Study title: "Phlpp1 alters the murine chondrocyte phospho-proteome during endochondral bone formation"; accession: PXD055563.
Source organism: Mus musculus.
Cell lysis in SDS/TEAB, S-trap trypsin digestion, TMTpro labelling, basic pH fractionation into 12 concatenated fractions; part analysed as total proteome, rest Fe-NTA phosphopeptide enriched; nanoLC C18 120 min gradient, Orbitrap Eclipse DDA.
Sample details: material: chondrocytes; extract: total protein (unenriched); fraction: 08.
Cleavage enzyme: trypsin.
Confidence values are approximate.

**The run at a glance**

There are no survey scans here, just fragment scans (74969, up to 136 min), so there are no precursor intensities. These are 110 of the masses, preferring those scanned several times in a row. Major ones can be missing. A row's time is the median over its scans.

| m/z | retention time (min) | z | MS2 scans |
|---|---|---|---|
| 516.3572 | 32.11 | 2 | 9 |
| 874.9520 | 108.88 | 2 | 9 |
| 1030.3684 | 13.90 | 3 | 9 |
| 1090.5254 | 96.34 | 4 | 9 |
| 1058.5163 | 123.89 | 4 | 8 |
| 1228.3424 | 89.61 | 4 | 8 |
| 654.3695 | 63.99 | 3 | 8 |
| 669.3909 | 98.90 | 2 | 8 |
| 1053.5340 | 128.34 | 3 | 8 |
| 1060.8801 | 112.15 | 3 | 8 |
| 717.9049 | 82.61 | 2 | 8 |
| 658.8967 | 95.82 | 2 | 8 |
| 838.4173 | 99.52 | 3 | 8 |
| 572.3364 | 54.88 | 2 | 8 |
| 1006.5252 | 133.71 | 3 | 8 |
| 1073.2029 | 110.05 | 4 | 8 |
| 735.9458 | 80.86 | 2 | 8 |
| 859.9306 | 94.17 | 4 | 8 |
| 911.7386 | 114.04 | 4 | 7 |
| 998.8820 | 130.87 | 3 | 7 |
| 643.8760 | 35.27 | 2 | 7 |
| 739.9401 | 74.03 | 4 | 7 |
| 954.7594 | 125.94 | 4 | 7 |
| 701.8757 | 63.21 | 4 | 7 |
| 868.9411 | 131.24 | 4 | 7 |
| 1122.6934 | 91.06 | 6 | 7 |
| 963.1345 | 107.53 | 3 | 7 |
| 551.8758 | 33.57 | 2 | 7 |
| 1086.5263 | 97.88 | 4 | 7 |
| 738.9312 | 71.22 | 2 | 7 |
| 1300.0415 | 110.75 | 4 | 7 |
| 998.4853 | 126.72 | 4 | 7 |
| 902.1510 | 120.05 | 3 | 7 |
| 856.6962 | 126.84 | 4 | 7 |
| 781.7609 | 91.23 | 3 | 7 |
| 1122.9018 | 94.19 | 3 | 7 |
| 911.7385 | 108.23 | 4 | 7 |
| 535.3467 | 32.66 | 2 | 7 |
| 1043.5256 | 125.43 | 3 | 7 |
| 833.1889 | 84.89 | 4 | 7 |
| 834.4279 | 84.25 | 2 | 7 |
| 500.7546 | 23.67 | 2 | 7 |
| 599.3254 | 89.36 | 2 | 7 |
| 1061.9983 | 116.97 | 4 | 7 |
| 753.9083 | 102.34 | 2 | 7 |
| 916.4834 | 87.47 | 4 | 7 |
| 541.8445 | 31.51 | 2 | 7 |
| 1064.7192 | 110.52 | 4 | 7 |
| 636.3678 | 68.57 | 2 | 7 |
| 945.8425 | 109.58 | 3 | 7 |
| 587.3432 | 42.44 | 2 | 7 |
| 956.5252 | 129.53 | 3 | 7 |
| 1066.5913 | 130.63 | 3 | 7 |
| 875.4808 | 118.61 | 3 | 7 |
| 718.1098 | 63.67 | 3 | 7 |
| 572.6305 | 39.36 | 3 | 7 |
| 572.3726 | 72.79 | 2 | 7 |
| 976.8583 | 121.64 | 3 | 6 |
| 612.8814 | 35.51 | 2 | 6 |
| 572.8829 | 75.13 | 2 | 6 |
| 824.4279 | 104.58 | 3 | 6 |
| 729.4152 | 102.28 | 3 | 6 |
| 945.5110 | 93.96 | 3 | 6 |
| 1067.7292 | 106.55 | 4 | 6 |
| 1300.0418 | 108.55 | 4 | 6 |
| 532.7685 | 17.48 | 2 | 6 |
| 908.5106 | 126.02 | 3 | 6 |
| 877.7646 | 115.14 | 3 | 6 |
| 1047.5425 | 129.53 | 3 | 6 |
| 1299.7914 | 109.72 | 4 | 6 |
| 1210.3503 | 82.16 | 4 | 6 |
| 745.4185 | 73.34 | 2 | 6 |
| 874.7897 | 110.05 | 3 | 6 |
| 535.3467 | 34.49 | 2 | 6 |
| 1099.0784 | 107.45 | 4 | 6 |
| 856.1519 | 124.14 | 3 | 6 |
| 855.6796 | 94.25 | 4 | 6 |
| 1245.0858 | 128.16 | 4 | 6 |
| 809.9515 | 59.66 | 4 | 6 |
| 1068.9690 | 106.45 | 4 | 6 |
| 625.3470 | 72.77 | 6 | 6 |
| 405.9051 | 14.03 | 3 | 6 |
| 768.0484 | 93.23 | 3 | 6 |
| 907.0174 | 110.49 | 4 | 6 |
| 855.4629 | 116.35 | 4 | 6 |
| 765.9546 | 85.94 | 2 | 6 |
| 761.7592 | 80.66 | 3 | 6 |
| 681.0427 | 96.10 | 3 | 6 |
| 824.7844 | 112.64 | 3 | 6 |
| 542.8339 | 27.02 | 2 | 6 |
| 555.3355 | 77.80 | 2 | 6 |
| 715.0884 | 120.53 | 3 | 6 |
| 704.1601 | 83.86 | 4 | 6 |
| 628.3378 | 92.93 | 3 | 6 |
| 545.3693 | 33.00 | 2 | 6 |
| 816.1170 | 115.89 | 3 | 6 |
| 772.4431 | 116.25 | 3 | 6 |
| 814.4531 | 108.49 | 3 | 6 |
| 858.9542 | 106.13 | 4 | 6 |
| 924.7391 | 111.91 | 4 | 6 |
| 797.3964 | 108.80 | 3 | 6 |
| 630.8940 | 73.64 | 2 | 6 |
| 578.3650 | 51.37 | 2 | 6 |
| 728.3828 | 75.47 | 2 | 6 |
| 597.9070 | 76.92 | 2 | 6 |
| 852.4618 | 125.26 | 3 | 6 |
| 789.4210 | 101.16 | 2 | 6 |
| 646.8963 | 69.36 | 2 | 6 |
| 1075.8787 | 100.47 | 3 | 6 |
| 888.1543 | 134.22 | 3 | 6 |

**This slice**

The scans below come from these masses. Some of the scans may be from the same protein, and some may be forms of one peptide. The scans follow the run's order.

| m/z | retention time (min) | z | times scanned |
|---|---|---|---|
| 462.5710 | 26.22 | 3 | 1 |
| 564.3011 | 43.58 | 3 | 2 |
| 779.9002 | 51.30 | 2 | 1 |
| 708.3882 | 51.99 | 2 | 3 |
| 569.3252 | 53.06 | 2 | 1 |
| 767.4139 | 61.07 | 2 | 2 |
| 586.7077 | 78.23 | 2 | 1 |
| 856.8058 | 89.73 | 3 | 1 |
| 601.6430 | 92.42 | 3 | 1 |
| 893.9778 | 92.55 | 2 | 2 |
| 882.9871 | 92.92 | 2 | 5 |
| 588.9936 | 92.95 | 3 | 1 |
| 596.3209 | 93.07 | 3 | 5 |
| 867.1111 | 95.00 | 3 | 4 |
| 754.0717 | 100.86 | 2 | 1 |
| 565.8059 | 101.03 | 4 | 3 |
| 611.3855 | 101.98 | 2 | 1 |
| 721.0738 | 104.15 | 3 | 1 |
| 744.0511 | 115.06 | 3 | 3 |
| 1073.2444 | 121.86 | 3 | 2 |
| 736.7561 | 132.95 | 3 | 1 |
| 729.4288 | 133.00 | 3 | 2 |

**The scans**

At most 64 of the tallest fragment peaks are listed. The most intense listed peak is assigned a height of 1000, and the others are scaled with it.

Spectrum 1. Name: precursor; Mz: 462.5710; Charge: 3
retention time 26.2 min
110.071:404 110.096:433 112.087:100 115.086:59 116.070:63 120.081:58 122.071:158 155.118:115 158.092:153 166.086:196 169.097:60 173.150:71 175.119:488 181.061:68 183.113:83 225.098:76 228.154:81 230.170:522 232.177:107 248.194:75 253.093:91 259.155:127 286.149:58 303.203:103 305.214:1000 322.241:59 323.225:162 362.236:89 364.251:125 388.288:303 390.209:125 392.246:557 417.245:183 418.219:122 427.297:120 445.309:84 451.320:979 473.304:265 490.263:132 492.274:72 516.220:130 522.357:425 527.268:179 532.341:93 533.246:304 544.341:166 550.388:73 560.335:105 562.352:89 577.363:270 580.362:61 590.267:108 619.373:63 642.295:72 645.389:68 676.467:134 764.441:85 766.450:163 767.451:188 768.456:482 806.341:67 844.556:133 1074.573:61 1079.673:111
Candidates, best first:
1) RFNDGTDEK[+304.2071] (99%)
Source protein: ATP synthase F(1) complex subunit alpha, mitochondrial (Atp5f1a, Q03265)
Peak annotations: 112.087 R-17 immonium | 120.081 F immonium | 305.214 tag ion | 390.209 y4-17^2 | 418.219 b3 | 451.320 y1 | 516.220 b4-17 | 533.246 b4 | 562.352 y2-18 | 580.362 y2 | 590.267 b5 | 806.341 b7

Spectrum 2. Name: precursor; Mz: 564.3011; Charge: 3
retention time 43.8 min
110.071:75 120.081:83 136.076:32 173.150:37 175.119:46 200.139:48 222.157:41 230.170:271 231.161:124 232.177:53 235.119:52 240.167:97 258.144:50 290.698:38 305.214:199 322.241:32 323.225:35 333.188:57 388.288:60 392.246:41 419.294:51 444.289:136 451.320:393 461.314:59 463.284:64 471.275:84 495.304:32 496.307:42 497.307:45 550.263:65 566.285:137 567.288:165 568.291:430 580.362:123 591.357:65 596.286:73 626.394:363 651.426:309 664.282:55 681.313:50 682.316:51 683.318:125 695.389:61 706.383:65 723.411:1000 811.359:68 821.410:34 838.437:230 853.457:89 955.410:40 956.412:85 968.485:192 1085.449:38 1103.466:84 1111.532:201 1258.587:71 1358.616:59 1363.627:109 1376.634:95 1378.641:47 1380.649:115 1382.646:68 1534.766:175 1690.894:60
Compared with scan 1, this peptide measures about 305.19 Da heavier. The peaks in common include that scan's y1 and y2. Moved by the same mass: scan 1's b3 to 723.411, b4 to 838.437, b7 to 1111.532.
Candidates, best first:
1) [+304.2071]-RFN[+0.9840]DGTDEK[+304.2071] (99%)
Source protein: ATP synthase F(1) complex subunit alpha, mitochondrial (Atp5f1a, Q03265)
Peak annotations: 120.081 F immonium | 231.161 b1^2 | 305.214 tag ion | 451.320 y1 | 461.314 b1 | 580.362 y2 | 591.357 b2-17 | 695.389 y3 | 706.383 b3-17 | 723.411 b3 | 821.410 b4-17 | 838.437 b4 | 853.457 y5 | 968.485 y6 | 1111.532 b7 | 1690.894 parent

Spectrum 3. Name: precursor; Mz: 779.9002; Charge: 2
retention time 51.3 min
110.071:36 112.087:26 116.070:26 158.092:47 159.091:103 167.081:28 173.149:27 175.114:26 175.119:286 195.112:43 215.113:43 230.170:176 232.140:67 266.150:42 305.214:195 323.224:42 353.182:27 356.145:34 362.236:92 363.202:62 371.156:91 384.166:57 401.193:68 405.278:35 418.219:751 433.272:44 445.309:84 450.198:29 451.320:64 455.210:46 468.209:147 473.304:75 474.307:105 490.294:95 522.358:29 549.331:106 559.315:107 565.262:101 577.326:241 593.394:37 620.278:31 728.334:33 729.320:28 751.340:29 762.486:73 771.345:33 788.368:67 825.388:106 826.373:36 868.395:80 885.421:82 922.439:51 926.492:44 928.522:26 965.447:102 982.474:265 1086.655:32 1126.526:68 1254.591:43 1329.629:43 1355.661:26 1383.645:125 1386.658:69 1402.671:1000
Candidates, best first:
1) [+304.2071]-GAGSPPPASDWGR (99%)
Source protein: F-box only protein 4 (Fbxo4, Q8CHQ0)
Peak annotations: 112.087 R-17 immonium | 158.092 y1-17 | 159.091 W immonium | 175.119 y1 | 195.112 internal-PP | 215.113 y2-17 | 232.140 y2 | 266.150 internal-PPA | 305.214 tag ion | 353.182 internal-PPAS | 362.236 b1 | 363.202 internal-PPPA | 371.156 internal-PASD | 401.193 y3-17 | 405.278 a2 | 418.219 y3 | 433.272 b2 | 468.209 internal-PPASD | 490.294 b3 | 549.331 a4 | 559.315 b4-18 | 565.262 internal-PPPASD | 577.326 b4 | 620.278 y5 | 771.345 y7-17 | 788.368 y7 | 868.395 y8-17 | 885.421 y8 | 965.447 y9-17 | 982.474 y9 | 1126.526 y11

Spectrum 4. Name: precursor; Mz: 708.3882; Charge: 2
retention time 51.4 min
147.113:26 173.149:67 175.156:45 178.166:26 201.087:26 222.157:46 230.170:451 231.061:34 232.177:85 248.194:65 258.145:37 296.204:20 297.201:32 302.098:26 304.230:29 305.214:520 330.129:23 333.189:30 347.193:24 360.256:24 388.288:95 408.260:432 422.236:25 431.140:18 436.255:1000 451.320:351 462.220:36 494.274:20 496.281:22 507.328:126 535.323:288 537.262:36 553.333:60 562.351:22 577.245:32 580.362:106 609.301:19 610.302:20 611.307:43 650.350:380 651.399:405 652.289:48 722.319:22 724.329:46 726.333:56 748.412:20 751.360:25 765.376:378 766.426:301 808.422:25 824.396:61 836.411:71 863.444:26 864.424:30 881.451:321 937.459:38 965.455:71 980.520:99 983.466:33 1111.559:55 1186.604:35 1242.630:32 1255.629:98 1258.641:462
Candidates, best first:
1) [+304.2071]-MVN[+0.9840]DAEK[+304.2071] (99%)
Source protein: Endoplasmic reticulum chaperone BiP (Hspa5, P20029)
Peak annotations: 201.087 internal-AE | 231.061 internal-N[+0.9840]D | 302.098 internal-N[+0.9840]DA | 305.214 tag ion | 330.129 internal-VN[+0.9840]D | 408.260 a1 | 431.140 internal-N[+0.9840]DAE | 436.255 b1 | 451.320 y1 | 507.328 a2 | 535.323 b2 | 562.351 y2-18 | 580.362 y2 | 650.350 b3 | 651.399 y3 | 748.412 y4-18 | 765.376 b4 | 766.426 y4 | 808.422 a5 | 836.411 b5 | 863.444 y5-18 | 864.424 y5-17 | 881.451 y5 | 937.459 a6 | 965.455 b6 | 980.520 y6

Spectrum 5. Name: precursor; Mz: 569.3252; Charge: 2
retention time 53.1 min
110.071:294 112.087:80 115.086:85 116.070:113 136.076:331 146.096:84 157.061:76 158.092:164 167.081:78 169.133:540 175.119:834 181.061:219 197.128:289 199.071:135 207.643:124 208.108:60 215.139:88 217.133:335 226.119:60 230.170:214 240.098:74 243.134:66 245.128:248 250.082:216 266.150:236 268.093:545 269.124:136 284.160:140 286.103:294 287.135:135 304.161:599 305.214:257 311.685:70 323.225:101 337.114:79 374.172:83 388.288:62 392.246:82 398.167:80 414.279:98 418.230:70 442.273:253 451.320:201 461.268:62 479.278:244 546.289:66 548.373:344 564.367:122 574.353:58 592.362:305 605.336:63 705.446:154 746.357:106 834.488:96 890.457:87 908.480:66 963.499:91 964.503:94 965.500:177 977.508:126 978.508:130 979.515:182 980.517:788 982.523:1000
Candidates, best first:
1) [+304.2071]-SSILEER (99%)
Source protein: ATP synthase F(1) complex subunit alpha, mitochondrial (Atp5f1a, Q03265)
Peak annotations: 112.087 R-17 immonium | 158.092 y1-17 | 175.119 y1 | 287.135 y2-17 | 304.161 y2 | 305.214 tag ion | 392.246 b1 | 461.268 b2-18 | 479.278 b2 | 546.289 y4 | 564.367 a3 | 574.353 b3-18 | 592.362 b3 | 705.446 b4 | 834.488 b5

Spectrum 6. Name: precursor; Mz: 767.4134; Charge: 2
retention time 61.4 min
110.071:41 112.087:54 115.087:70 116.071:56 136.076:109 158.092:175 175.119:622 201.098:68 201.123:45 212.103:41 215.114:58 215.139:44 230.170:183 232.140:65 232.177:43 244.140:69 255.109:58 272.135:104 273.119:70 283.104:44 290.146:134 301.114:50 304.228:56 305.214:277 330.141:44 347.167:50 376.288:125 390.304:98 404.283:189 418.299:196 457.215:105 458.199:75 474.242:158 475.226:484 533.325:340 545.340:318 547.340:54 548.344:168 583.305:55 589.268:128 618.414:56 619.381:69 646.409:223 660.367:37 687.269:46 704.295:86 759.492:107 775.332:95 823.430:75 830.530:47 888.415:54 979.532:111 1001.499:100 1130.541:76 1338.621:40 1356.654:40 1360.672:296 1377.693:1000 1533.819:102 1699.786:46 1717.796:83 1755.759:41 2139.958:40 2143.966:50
Candidates, best first:
1) [+304.2071]-VEIIANDQGN[+0.9840]R (99%)
Source protein: Endoplasmic reticulum chaperone BiP (Hspa5, P20029) (or a close relative)
Peak annotations: 112.087 R-17 immonium | 158.092 y1-17 | 175.119 y1 | 272.135 y2-18 | 273.119 y2-17 | 290.146 y2 | 301.114 internal-AND | 305.214 tag ion | 330.141 y3-17 | 347.167 y3 | 376.288 a1 | 404.283 b1 | 457.215 y4-18 | 458.199 y4-17 | 475.226 y4 | 533.325 b2 | 618.414 a3 | 646.409 b3 | 687.269 y6-17 | 704.295 y6 | 759.492 b4 | 775.332 y7 | 830.530 b5 | 888.415 y8 | 1001.499 y9 | 1130.541 y10 | 1533.819 parent

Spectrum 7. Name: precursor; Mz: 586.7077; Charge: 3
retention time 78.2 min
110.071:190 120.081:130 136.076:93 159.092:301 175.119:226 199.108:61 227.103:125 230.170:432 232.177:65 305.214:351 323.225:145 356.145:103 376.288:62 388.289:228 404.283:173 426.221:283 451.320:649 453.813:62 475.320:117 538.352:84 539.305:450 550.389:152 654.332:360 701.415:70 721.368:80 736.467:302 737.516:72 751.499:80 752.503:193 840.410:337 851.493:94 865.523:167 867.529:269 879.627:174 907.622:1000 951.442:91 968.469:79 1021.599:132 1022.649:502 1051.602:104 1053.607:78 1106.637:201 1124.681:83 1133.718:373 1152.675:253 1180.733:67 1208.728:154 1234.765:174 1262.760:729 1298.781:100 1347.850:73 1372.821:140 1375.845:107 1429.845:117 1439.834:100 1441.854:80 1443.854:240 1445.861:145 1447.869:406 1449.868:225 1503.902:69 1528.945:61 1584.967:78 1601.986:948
Candidates, best first:
1) [+304.2071]-K[+304.2071]GLDWVK[+304.2071] (98%)
Source protein: DNA repair nuclease/redox regulator APEX1 (Apex1, P28352)
Peak annotations: 159.092 W immonium | 305.214 tag ion | 451.320 y1 | 550.389 y2 | 736.467 y3 | 737.516 b1 | 851.493 y4 | 879.627 a3 | 907.622 b3 | 1021.599 y6 | 1022.649 b4 | 1180.733 a5 | 1208.728 b5

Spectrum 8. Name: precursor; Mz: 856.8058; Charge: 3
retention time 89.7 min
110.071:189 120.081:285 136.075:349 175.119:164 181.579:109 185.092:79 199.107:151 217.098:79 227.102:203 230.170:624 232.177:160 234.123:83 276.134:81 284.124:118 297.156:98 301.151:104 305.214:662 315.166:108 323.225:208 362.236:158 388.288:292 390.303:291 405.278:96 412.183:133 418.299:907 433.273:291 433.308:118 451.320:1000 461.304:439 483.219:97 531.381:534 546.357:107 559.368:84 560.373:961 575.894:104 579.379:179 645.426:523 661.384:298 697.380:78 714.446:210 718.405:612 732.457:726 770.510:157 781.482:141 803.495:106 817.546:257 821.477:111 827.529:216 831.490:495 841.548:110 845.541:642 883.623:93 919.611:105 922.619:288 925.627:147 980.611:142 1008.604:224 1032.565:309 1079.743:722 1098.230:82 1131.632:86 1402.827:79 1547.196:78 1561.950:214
Candidates, best first:
1) [+304.2071]-QIDGIGSGVNFQLNNQQK[+304.2071] (99%)
Source protein: F-box only protein 4 (Fbxo4, Q8CHQ0)
Peak annotations: 120.081 F immonium | 301.151 internal-GSGV | 305.214 tag ion | 315.166 internal-GIGS | 405.278 a1 | 433.273 b1 | 433.308 y1-18 | 451.320 y1 | 546.357 b2 | 579.379 y2 | 661.384 b3 | 718.405 b4 | 803.495 a5 | 821.477 y4 | 831.490 b5 | 1032.565 b8 | 1131.632 b9
Probably mixed in: [+304.2071]-LINSLYPEGQAPVK[+304.2071]K[+304.2071], 3+, precursor 857.19. Ions: 531.381 b2 | 645.426 b3 | 732.457 b4 | 845.541 b5 | 883.623 y2 | 1008.604 b6 | 1079.743 y4 | 1561.950 y9

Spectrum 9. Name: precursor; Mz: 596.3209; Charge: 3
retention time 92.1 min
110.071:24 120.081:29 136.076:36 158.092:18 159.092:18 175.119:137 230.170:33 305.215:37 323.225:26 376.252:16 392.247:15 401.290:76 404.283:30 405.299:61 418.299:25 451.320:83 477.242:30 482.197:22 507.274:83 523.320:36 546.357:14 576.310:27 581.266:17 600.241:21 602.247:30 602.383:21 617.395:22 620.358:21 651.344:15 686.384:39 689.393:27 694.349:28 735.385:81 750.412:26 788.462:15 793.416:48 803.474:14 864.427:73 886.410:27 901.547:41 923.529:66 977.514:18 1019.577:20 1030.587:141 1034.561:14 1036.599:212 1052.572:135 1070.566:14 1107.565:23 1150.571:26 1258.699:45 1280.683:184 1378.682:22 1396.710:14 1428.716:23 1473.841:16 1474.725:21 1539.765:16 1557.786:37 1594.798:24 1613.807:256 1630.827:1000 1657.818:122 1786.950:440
Candidates, best first:
1) [+304.2071]-SDIDEIVLVGGSTR with a sodium ion in place of a proton (+21.982 Da); the site is not settled (90%)
Source protein: Endoplasmic reticulum chaperone BiP (Hspa5, P20029)
Peak annotations: 158.092 y1-17 | 175.119 y1 | 305.215 tag ion | 392.247 b1 | 477.242 y5 | 507.274 b2 | 576.310 y6 | 620.358 b3 | 689.393 y7 | 735.385 b4 | 788.462 y8 | 886.410 b5 | 901.547 y9 | 1034.561 y10-18 | 1052.572 y10 | 1150.571 y11-17 | 1280.683 y12 | 1378.682 y13-17 | 1786.950 parent

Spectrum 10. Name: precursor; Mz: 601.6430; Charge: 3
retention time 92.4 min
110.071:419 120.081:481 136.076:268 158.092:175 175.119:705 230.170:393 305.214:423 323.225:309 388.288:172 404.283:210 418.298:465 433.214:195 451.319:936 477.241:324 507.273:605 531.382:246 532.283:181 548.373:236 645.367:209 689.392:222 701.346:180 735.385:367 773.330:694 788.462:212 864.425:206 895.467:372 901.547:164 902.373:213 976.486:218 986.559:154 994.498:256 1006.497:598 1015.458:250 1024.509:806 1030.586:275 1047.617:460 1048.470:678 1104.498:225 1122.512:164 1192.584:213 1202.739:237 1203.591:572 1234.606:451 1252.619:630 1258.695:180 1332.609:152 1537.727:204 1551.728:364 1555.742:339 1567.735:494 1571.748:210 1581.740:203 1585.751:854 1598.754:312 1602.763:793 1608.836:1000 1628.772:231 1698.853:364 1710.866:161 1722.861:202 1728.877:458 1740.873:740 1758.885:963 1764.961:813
Against scan 9, this peptide measures about 15.97 Da heavier. Recurring here: scan 9's b2, y1, y5, y7, y8 and y9. Shifted by that mass: scan 9's b5 to 902.373.
Candidates, best first:
1) [+304.2071]-SDIDEIVLVGGSTR and a calcium ion in place of two protons (+37.947 Da), position not fixed by the fragments (90%)
Source protein: Endoplasmic reticulum chaperone BiP (Hspa5, P20029)
Peak annotations: 158.092 y1-17 | 175.119 y1 | 305.214 tag ion | 477.241 y5 | 507.273 b2 | 689.392 y7 | 773.330 b4 | 788.462 y8 | 901.547 y9 | 902.373 b5 | 1015.458 b6 | 1030.586 y10

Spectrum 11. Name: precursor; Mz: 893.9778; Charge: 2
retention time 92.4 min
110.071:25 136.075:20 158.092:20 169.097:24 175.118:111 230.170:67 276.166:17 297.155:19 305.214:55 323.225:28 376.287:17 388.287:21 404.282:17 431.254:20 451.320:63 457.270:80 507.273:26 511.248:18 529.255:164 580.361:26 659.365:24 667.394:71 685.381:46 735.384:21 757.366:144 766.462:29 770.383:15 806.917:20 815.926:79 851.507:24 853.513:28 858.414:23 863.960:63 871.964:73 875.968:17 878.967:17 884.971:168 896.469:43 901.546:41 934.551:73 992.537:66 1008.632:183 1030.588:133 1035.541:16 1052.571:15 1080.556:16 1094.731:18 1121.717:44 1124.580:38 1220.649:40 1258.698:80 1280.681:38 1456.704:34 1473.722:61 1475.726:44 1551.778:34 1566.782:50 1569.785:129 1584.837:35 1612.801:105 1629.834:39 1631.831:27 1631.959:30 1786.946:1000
Candidates, best first:
1) [+304.2071]-SDIDEIVLVGGSTR, carrying a sodium ion in place of a proton (+21.982 Da) at an undetermined site (40%)
Source protein: Endoplasmic reticulum chaperone BiP (Hspa5, P20029), if the peptide is right
Peak annotations: 158.092 y1-17 | 175.118 y1 | 276.166 y2 | 305.214 tag ion | 511.248 b2-18 | 529.255 b2 | 757.366 b4 | 884.971 parent-18^2 | 901.546 y9 | 1030.588 y10 | 1080.556 b7-18 | 1258.698 y12 | 1786.946 parent

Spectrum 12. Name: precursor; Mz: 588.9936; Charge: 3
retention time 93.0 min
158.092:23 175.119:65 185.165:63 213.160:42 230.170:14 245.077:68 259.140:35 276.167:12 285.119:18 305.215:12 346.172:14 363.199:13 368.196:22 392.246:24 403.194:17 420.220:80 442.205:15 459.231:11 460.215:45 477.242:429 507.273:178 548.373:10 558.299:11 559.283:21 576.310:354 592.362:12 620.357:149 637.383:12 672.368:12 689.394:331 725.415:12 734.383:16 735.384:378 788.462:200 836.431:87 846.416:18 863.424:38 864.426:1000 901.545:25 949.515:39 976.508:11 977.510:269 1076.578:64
Against scan 9, the neutral mass is about 21.98 Da lighter. Recurring here: that scan's b3, b4, y1, y5, y6, y7, y8 and y9. Shifted by that mass: that scan's b5 to 864.426.
Candidates, best first:
1) [+304.2071]-SDIDEIVLVGGSTR (99%)
Source protein: Endoplasmic reticulum chaperone BiP (Hspa5, P20029)
Peak annotations: 158.092 y1-17 | 175.119 y1 | 185.165 internal-IV-28 | 213.160 internal-IV | 245.077 internal-DE | 259.140 y2-17 | 276.167 y2 | 305.215 tag ion | 346.172 y3-17 | 363.199 y3 | 392.246 b1 | 403.194 y4-17 | 420.220 y4 | 459.231 y5-18 | 460.215 y5-17 | 477.242 y5 | 507.273 b2 | 558.299 y6-18 | 559.283 y6-17 | 576.310 y6 | 592.362 a3 | 620.357 b3 | 672.368 y7-17 | 689.394 y7 | 735.384 b4 | 788.462 y8 | 836.431 a5 | 846.416 b5-18 | 864.426 b5 | 901.545 y9 | 949.515 a6 | 977.510 b6 | 1076.578 b7

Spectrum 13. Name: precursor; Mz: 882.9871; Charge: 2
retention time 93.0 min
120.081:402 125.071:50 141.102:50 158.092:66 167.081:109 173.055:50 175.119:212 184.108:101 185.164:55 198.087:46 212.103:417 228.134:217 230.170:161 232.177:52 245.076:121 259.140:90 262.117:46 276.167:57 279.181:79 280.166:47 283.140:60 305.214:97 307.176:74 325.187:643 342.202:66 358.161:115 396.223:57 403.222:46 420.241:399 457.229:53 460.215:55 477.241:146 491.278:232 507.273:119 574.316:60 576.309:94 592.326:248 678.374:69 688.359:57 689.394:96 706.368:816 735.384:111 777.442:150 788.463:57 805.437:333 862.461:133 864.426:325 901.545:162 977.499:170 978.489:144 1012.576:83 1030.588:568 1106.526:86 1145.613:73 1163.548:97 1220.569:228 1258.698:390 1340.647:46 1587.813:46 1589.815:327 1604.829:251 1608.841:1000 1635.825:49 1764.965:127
Same neutral mass as scan 12, at another charge and at about the same time. Shared peaks include scan 12's b5, y1, y2, y5, y6, y7, y8 and y9.
Candidates, best first:
1) [+304.2071]-SDIDEIVLVGGSTR (99%)
Source protein: Endoplasmic reticulum chaperone BiP (Hspa5, P20029)
Peak annotations: 158.092 y1-17 | 175.119 y1 | 259.140 y2-17 | 276.167 y2 | 305.214 tag ion | 342.202 internal-EIV | 358.161 internal-IDE | 457.229 internal-DEIV | 460.215 y5-17 | 477.241 y5 | 507.273 b2 | 576.309 y6 | 689.394 y7 | 735.384 b4 | 788.463 y8 | 864.426 b5 | 901.545 y9 | 1012.576 y10-18 | 1030.588 y10 | 1145.613 y11 | 1258.698 y12 | 1764.965 parent

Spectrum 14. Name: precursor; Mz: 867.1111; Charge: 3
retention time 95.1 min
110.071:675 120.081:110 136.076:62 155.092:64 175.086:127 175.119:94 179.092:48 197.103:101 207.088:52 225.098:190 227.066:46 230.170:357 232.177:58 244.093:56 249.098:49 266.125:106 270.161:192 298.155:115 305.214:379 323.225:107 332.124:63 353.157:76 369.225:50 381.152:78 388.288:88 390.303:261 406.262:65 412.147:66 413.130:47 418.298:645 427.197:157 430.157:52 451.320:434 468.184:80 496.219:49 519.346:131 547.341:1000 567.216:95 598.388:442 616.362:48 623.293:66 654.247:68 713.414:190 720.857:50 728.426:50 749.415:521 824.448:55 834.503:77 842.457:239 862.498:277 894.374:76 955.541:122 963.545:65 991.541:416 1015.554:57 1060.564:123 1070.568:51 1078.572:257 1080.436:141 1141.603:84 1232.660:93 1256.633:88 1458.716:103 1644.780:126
Candidates, best first:
1) [+304.2071]-IEW[+15.9949]LESHQDADIEDFK[+304.2071] (90%)
Source protein: Endoplasmic reticulum chaperone BiP (Hspa5, P20029)
Peak annotations: 110.071 H immonium | 120.081 F immonium | 197.103 internal-SH-28 | 207.088 internal-SH-18 | 225.098 internal-SH | 244.093 internal-QD | 266.125 internal-HQ | 305.214 tag ion | 332.124 internal-EW[+15.9949] | 353.157 internal-SHQ | 381.152 internal-HQD | 390.303 a1 | 418.298 b1 | 430.157 internal-QDAD | 451.320 y1 | 468.184 internal-SHQD | 519.346 a2 | 547.341 b2 | 598.388 y2 | 713.414 y3 | 720.857 b9-18^2 | 749.415 b3 | 824.448 y4-18 | 834.503 a4 | 842.457 y4 | 862.498 b4 | 955.541 y5 | 963.545 a5 | 991.541 b5 | 1060.564 b6-18 | 1070.568 y6 | 1078.572 b6 | 1141.603 y7 | 1256.633 y8 | 1458.716 b9 | 1644.780 b11

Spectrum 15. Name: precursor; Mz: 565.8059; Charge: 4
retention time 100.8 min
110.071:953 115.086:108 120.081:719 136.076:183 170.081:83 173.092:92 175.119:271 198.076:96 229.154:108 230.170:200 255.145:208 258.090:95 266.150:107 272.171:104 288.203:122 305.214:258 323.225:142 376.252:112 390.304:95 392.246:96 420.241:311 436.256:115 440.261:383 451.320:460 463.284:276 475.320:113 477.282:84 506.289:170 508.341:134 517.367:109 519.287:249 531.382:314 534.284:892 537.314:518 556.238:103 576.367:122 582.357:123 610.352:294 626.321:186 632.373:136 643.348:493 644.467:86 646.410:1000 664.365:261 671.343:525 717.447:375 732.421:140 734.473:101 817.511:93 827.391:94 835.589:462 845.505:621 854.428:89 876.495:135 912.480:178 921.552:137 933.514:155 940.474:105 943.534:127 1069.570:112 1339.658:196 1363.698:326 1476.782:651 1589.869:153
Candidates, best first:
1) [+304.2071]-DNHLLGTFDLTGIPPAPR and a sodium ion in place of a proton (+21.982 Da), position not fixed by the fragments (90%)
Source protein: Endoplasmic reticulum chaperone BiP (Hspa5, P20029)
Peak annotations: 110.071 H immonium | 120.081 F immonium | 175.119 y1 | 255.145 y2-17 | 266.150 internal-PPA | 272.171 y2 | 305.214 tag ion | 392.246 a1 | 420.241 b1 | 440.261 y4 | 506.289 a2 | 519.287 b7-18^2 | 534.284 b2 | 537.314 y5 | 643.348 a3 | 671.343 b3 | 912.480 y17-17^2 | 921.552 y9 | 1339.658 b9 | 1363.698 y13 | 1476.782 y14 | 1589.869 y15

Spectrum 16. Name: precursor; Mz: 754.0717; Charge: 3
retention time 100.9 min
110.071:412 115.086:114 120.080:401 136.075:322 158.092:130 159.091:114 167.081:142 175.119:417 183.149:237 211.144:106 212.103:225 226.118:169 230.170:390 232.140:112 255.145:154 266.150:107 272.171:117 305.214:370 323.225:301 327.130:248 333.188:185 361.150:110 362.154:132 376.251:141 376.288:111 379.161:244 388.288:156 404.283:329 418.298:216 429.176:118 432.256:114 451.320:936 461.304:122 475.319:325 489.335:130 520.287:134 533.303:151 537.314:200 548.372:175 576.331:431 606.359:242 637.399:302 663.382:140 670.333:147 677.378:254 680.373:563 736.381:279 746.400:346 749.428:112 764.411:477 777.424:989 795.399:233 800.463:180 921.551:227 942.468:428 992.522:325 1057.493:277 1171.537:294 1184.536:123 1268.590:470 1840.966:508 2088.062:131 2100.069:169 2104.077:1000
Candidates, best first:
1) [+304.2071]-GLMGNPIC[+57.0215]SPQYWK[+304.2071] isolated at M+1 (80%)
Peak annotations: 136.075 Y immonium | 159.091 W immonium | 305.214 tag ion | 451.320 y1 | 475.319 b2 | 606.359 b3 | 637.399 y2 | 663.382 b4 | 749.428 a5 | 777.424 b5 | 800.463 y3

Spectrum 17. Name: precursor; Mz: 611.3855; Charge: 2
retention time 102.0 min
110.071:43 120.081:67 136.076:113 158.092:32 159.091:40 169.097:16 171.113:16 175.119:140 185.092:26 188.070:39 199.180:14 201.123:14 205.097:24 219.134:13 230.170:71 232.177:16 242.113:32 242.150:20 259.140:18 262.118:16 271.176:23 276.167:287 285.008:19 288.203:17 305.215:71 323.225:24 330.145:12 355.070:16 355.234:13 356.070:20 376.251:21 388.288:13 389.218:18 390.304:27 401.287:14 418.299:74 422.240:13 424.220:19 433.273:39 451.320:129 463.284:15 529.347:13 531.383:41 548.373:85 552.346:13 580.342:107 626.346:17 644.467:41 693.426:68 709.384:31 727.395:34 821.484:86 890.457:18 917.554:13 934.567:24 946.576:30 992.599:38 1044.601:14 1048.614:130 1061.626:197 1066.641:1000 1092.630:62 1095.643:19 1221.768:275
Candidates, best first:
1) [+304.2071]-GAFIQLLR (98%)
Source protein: Nucleolar GTP-binding protein 2 (Gnl2, Q99LH1)
Peak annotations: 120.081 F immonium | 158.092 y1-17 | 175.119 y1 | 271.176 y2-17 | 288.203 y2 | 305.215 tag ion | 401.287 y3 | 433.273 b2 | 529.347 y4 | 552.346 a3 | 580.342 b3 | 693.426 b4 | 821.484 b5 | 934.567 b6 | 1221.768 parent

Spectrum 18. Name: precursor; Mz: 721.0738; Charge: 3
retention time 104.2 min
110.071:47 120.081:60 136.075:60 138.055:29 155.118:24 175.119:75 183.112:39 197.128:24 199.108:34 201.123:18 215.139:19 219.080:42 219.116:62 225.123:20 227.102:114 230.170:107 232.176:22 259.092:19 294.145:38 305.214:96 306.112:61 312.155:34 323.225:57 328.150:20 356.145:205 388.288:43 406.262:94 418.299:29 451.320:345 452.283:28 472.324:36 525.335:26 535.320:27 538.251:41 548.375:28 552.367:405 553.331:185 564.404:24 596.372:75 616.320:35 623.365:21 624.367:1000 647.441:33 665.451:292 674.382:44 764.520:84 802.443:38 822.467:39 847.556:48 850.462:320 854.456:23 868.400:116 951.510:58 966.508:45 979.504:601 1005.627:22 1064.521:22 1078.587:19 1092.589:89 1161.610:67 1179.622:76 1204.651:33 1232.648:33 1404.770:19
Candidates, best first:
1) [+304.2071]-TFAPEEISAM[+15.9949]VLTK[+304.2071] (99%)
Source protein: Endoplasmic reticulum chaperone BiP (Hspa5, P20029)
Peak annotations: 120.081 F immonium | 183.112 internal-IS-18 | 197.128 internal-LT-18 | 199.108 internal-PE-28 | 201.123 internal-IS | 215.139 internal-LT | 219.080 internal-AM[+15.9949] | 227.102 internal-PE | 259.092 internal-EE | 305.214 tag ion | 306.112 internal-SAM[+15.9949] | 356.145 internal-PEE | 406.262 b1 | 451.320 y1 | 525.335 a2 | 535.320 y7^2 | 552.367 y2 | 553.331 b2 | 596.372 a3 | 624.367 b3 | 647.441 y3-18 | 665.451 y3 | 764.520 y4 | 822.467 a5 | 847.556 y5-64 | 850.462 b5 | 951.510 a6 | 979.504 b6 | 1005.627 y7-64 | 1092.589 b7 | 1161.610 b8-18 | 1179.622 b8 | 1232.648 b9-18

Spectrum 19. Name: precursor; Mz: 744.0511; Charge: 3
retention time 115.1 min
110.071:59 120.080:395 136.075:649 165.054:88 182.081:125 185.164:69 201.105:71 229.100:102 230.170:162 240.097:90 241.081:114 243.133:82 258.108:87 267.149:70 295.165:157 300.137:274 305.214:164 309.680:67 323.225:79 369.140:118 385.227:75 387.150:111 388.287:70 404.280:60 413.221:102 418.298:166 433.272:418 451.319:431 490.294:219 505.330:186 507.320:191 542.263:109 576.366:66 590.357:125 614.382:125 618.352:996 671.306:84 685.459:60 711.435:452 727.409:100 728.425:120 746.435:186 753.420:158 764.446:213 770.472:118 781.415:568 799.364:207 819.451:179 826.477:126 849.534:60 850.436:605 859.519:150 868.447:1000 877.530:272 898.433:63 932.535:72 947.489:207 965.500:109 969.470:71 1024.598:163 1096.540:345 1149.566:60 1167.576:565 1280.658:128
Candidates, best first:
1) [+304.2071]-QGQYSPMAIEEQVAVIY (99%)
Source protein: ATP synthase F(1) complex subunit alpha, mitochondrial (Atp5f1a, Q03265)
Peak annotations: 136.075 Y immonium | 182.081 y1 | 201.105 internal-PM-28 | 229.100 internal-PM | 240.097 internal-EQ-18 | 243.133 internal-IE | 258.108 internal-EQ | 295.165 y2 | 300.137 internal-PMA | 305.214 tag ion | 369.140 internal-EEQ-18 | 387.150 internal-EEQ | 413.221 internal-PMAI | 433.272 b1 | 490.294 b2 | 542.263 internal-PMAIE | 590.357 a3 | 618.352 b3 | 671.306 internal-PMAIEE | 753.420 a4 | 781.415 b4 | 850.436 b5-18 | 868.447 b5 | 947.489 b6-18 | 965.500 b6 | 1096.540 b7 | 1149.566 b8-18 | 1167.576 b8 | 1280.658 b9

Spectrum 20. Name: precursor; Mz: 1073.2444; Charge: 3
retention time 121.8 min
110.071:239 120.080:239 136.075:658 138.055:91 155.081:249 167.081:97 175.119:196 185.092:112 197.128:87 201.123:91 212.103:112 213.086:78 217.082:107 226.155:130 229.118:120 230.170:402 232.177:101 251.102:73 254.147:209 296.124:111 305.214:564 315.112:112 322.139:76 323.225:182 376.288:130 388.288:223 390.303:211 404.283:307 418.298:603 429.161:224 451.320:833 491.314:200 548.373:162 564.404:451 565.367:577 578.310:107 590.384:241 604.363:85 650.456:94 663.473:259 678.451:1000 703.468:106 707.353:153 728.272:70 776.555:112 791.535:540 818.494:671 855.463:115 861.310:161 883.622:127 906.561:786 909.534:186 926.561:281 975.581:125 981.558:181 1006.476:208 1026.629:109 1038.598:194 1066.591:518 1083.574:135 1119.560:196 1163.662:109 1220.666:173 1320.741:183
Candidates, best first:
1) [+304.2071]-IFLIDC[+57.0215]PGVVYPSEDSETDIVLK[+304.2071] (99%)
Source protein: Nucleolar GTP-binding protein 2 (Gnl2, Q99LH1)
Peak annotations: 120.080 F immonium | 136.075 Y immonium | 155.081 internal-PG | 167.081 internal-PS-18 | 185.092 internal-PS | 201.123 internal-ID-28 | 217.082 internal-SE | 229.118 internal-ID | 305.214 tag ion | 315.112 internal-C[+57.0215]PG | 390.303 a1 | 418.298 b1 | 429.161 internal-PSED | 451.320 y1 | 564.404 y2 | 565.367 b2 | 650.456 a3 | 663.473 y3 | 678.451 b3 | 776.555 y4 | 791.535 b4 | 906.561 b5 | 1038.598 a6 | 1066.591 b6 | 1220.666 b8

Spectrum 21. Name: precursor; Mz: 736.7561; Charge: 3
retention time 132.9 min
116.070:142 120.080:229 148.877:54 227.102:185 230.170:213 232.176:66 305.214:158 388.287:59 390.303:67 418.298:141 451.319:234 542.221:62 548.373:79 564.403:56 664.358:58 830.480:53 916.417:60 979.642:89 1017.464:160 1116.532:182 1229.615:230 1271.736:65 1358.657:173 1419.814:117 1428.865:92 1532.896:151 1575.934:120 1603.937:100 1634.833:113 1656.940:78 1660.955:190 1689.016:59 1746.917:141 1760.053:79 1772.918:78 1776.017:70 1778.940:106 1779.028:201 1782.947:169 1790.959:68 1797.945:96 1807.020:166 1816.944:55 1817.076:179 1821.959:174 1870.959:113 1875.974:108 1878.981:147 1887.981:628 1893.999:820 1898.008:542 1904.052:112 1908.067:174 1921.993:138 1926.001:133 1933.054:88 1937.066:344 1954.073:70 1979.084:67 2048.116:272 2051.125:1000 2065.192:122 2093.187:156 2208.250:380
Candidates, best first: unidentified

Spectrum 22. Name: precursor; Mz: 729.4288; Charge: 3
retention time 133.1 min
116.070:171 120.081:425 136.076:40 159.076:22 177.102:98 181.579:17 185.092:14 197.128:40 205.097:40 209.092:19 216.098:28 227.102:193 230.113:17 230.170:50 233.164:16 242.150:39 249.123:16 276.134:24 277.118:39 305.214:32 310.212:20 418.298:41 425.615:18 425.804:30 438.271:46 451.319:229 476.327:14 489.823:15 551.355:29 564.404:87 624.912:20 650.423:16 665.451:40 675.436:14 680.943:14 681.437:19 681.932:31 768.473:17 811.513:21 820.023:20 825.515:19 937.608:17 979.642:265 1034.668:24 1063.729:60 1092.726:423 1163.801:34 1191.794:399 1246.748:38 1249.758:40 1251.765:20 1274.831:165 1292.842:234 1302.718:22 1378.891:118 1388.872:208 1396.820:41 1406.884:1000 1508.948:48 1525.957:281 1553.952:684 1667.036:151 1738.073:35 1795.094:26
Candidates, best first:
1) [+304.2071]-LK[+304.2071]EIVTNFLAGFEP (99%)
Source protein: ATP synthase F(1) complex subunit alpha, mitochondrial (Atp5f1a, Q03265)
Peak annotations: 116.070 y1 | 120.081 F immonium | 177.102 internal-GF-28 | 205.097 internal-GF | 216.098 internal-TN | 227.102 y2-18 | 242.150 internal-LAG | 249.123 internal-FE-28 | 276.134 internal-AGF | 277.118 internal-FE | 305.214 tag ion | 418.298 b1 | 425.804 b2^2 | 675.436 internal-K[+304.2071]EI | 768.473 b8-18^2 | 825.515 b9-17^2 | 979.642 b3 | 1092.726 b4 | 1163.801 a5 | 1191.794 b5 | 1274.831 b6-18 | 1292.842 b6 | 1378.891 a7 | 1388.872 b7-18 | 1406.884 b7 | 1525.957 a8 | 1553.952 b8 | 1667.036 b9 | 1738.073 b10 | 1795.094 b11

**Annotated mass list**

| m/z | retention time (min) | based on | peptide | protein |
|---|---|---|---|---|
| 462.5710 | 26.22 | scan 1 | RFNDGTDEK[+304.2071] | Atp5f1a |
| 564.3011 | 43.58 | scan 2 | [+304.2071]-RFN[+0.9840]DGTDEK[+304.2071] | Atp5f1a |
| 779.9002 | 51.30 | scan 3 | [+304.2071]-GAGSPPPASDWGR | Fbxo4 |
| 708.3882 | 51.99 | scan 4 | [+304.2071]-MVN[+0.9840]DAEK[+304.2071] | Hspa5 |
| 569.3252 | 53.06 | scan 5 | [+304.2071]-SSILEER | Atp5f1a |
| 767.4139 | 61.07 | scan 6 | [+304.2071]-VEIIANDQGN[+0.9840]R | Hspa5 (or a close relative) |
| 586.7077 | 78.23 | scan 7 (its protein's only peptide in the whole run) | [+304.2071]-K[+304.2071]GLDWVK[+304.2071] | Apex1 (rests on one peptide) |
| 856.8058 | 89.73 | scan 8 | [+304.2071]-QIDGIGSGVNFQLNNQQK[+304.2071] | Fbxo4 |
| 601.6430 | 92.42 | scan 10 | [+304.2071]-SDIDEIVLVGGSTR + a calcium ion in place of two protons (+37.947 Da) (site open) | Hspa5 |
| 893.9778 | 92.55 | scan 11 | [+304.2071]-SDIDEIVLVGGSTR and a sodium ion in place of a proton (+21.982 Da), position not fixed by the fragments (only a guess) | Hspa5, if the peptide is right |
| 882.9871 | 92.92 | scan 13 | [+304.2071]-SDIDEIVLVGGSTR | Hspa5 |
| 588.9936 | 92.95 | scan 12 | [+304.2071]-SDIDEIVLVGGSTR | Hspa5 |
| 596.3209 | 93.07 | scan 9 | [+304.2071]-SDIDEIVLVGGSTR plus a sodium ion in place of a proton (+21.982 Da), site not determined | Hspa5 |
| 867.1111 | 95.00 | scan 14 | [+304.2071]-IEW[+15.9949]LESHQDADIEDFK[+304.2071] | Hspa5 |
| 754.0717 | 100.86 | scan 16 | [+304.2071]-GLMGNPIC[+57.0215]SPQYWK[+304.2071] isolated at M+1 (uncertain) | - |
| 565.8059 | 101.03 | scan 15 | [+304.2071]-DNHLLGTFDLTGIPPAPR plus a sodium ion in place of a proton (+21.982 Da), site not determined | Hspa5 |
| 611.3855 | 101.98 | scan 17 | [+304.2071]-GAFIQLLR | Gnl2 |
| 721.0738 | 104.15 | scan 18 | [+304.2071]-TFAPEEISAM[+15.9949]VLTK[+304.2071] | Hspa5 |
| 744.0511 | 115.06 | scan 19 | [+304.2071]-QGQYSPMAIEEQVAVIY | Atp5f1a |
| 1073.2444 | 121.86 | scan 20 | [+304.2071]-IFLIDC[+57.0215]PGVVYPSEDSETDIVLK[+304.2071] | Gnl2 |
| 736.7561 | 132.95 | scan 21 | unassigned | - |
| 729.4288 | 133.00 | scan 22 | [+304.2071]-LK[+304.2071]EIVTNFLAGFEP | Atp5f1a |

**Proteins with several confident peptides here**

- Scans 1, 2, 5, 19 and 22: 4 peptides of ATP synthase F(1) complex subunit alpha, mitochondrial (Atp5f1a, Q03265). These scans cover residues 52-58, 231-239, 473-489 and 540-553 of its 553 residues.
- Scans 3 and 8: 2 peptides of F-box only protein 4 (Fbxo4, Q8CHQ0). These scans cover residues 8-20 and 211-228 of its 385 residues.
- Scans 4, 6, 9, 10, 12, 13, 14, 15 and 18: 6 peptides of Endoplasmic reticulum chaperone BiP (Hspa5, P20029). These scans cover residues 51-61, 140-153, 355-368, 476-493, 542-548 and 603-618 of its 655 residues. 1 of the peptides could also come from a close relative. Scan 11 may belong here too.
- Scans 17 and 20: 2 peptides of Nucleolar GTP-binding protein 2 (Gnl2, Q99LH1). These scans cover residues 292-299 and 357-379 of its 728 residues.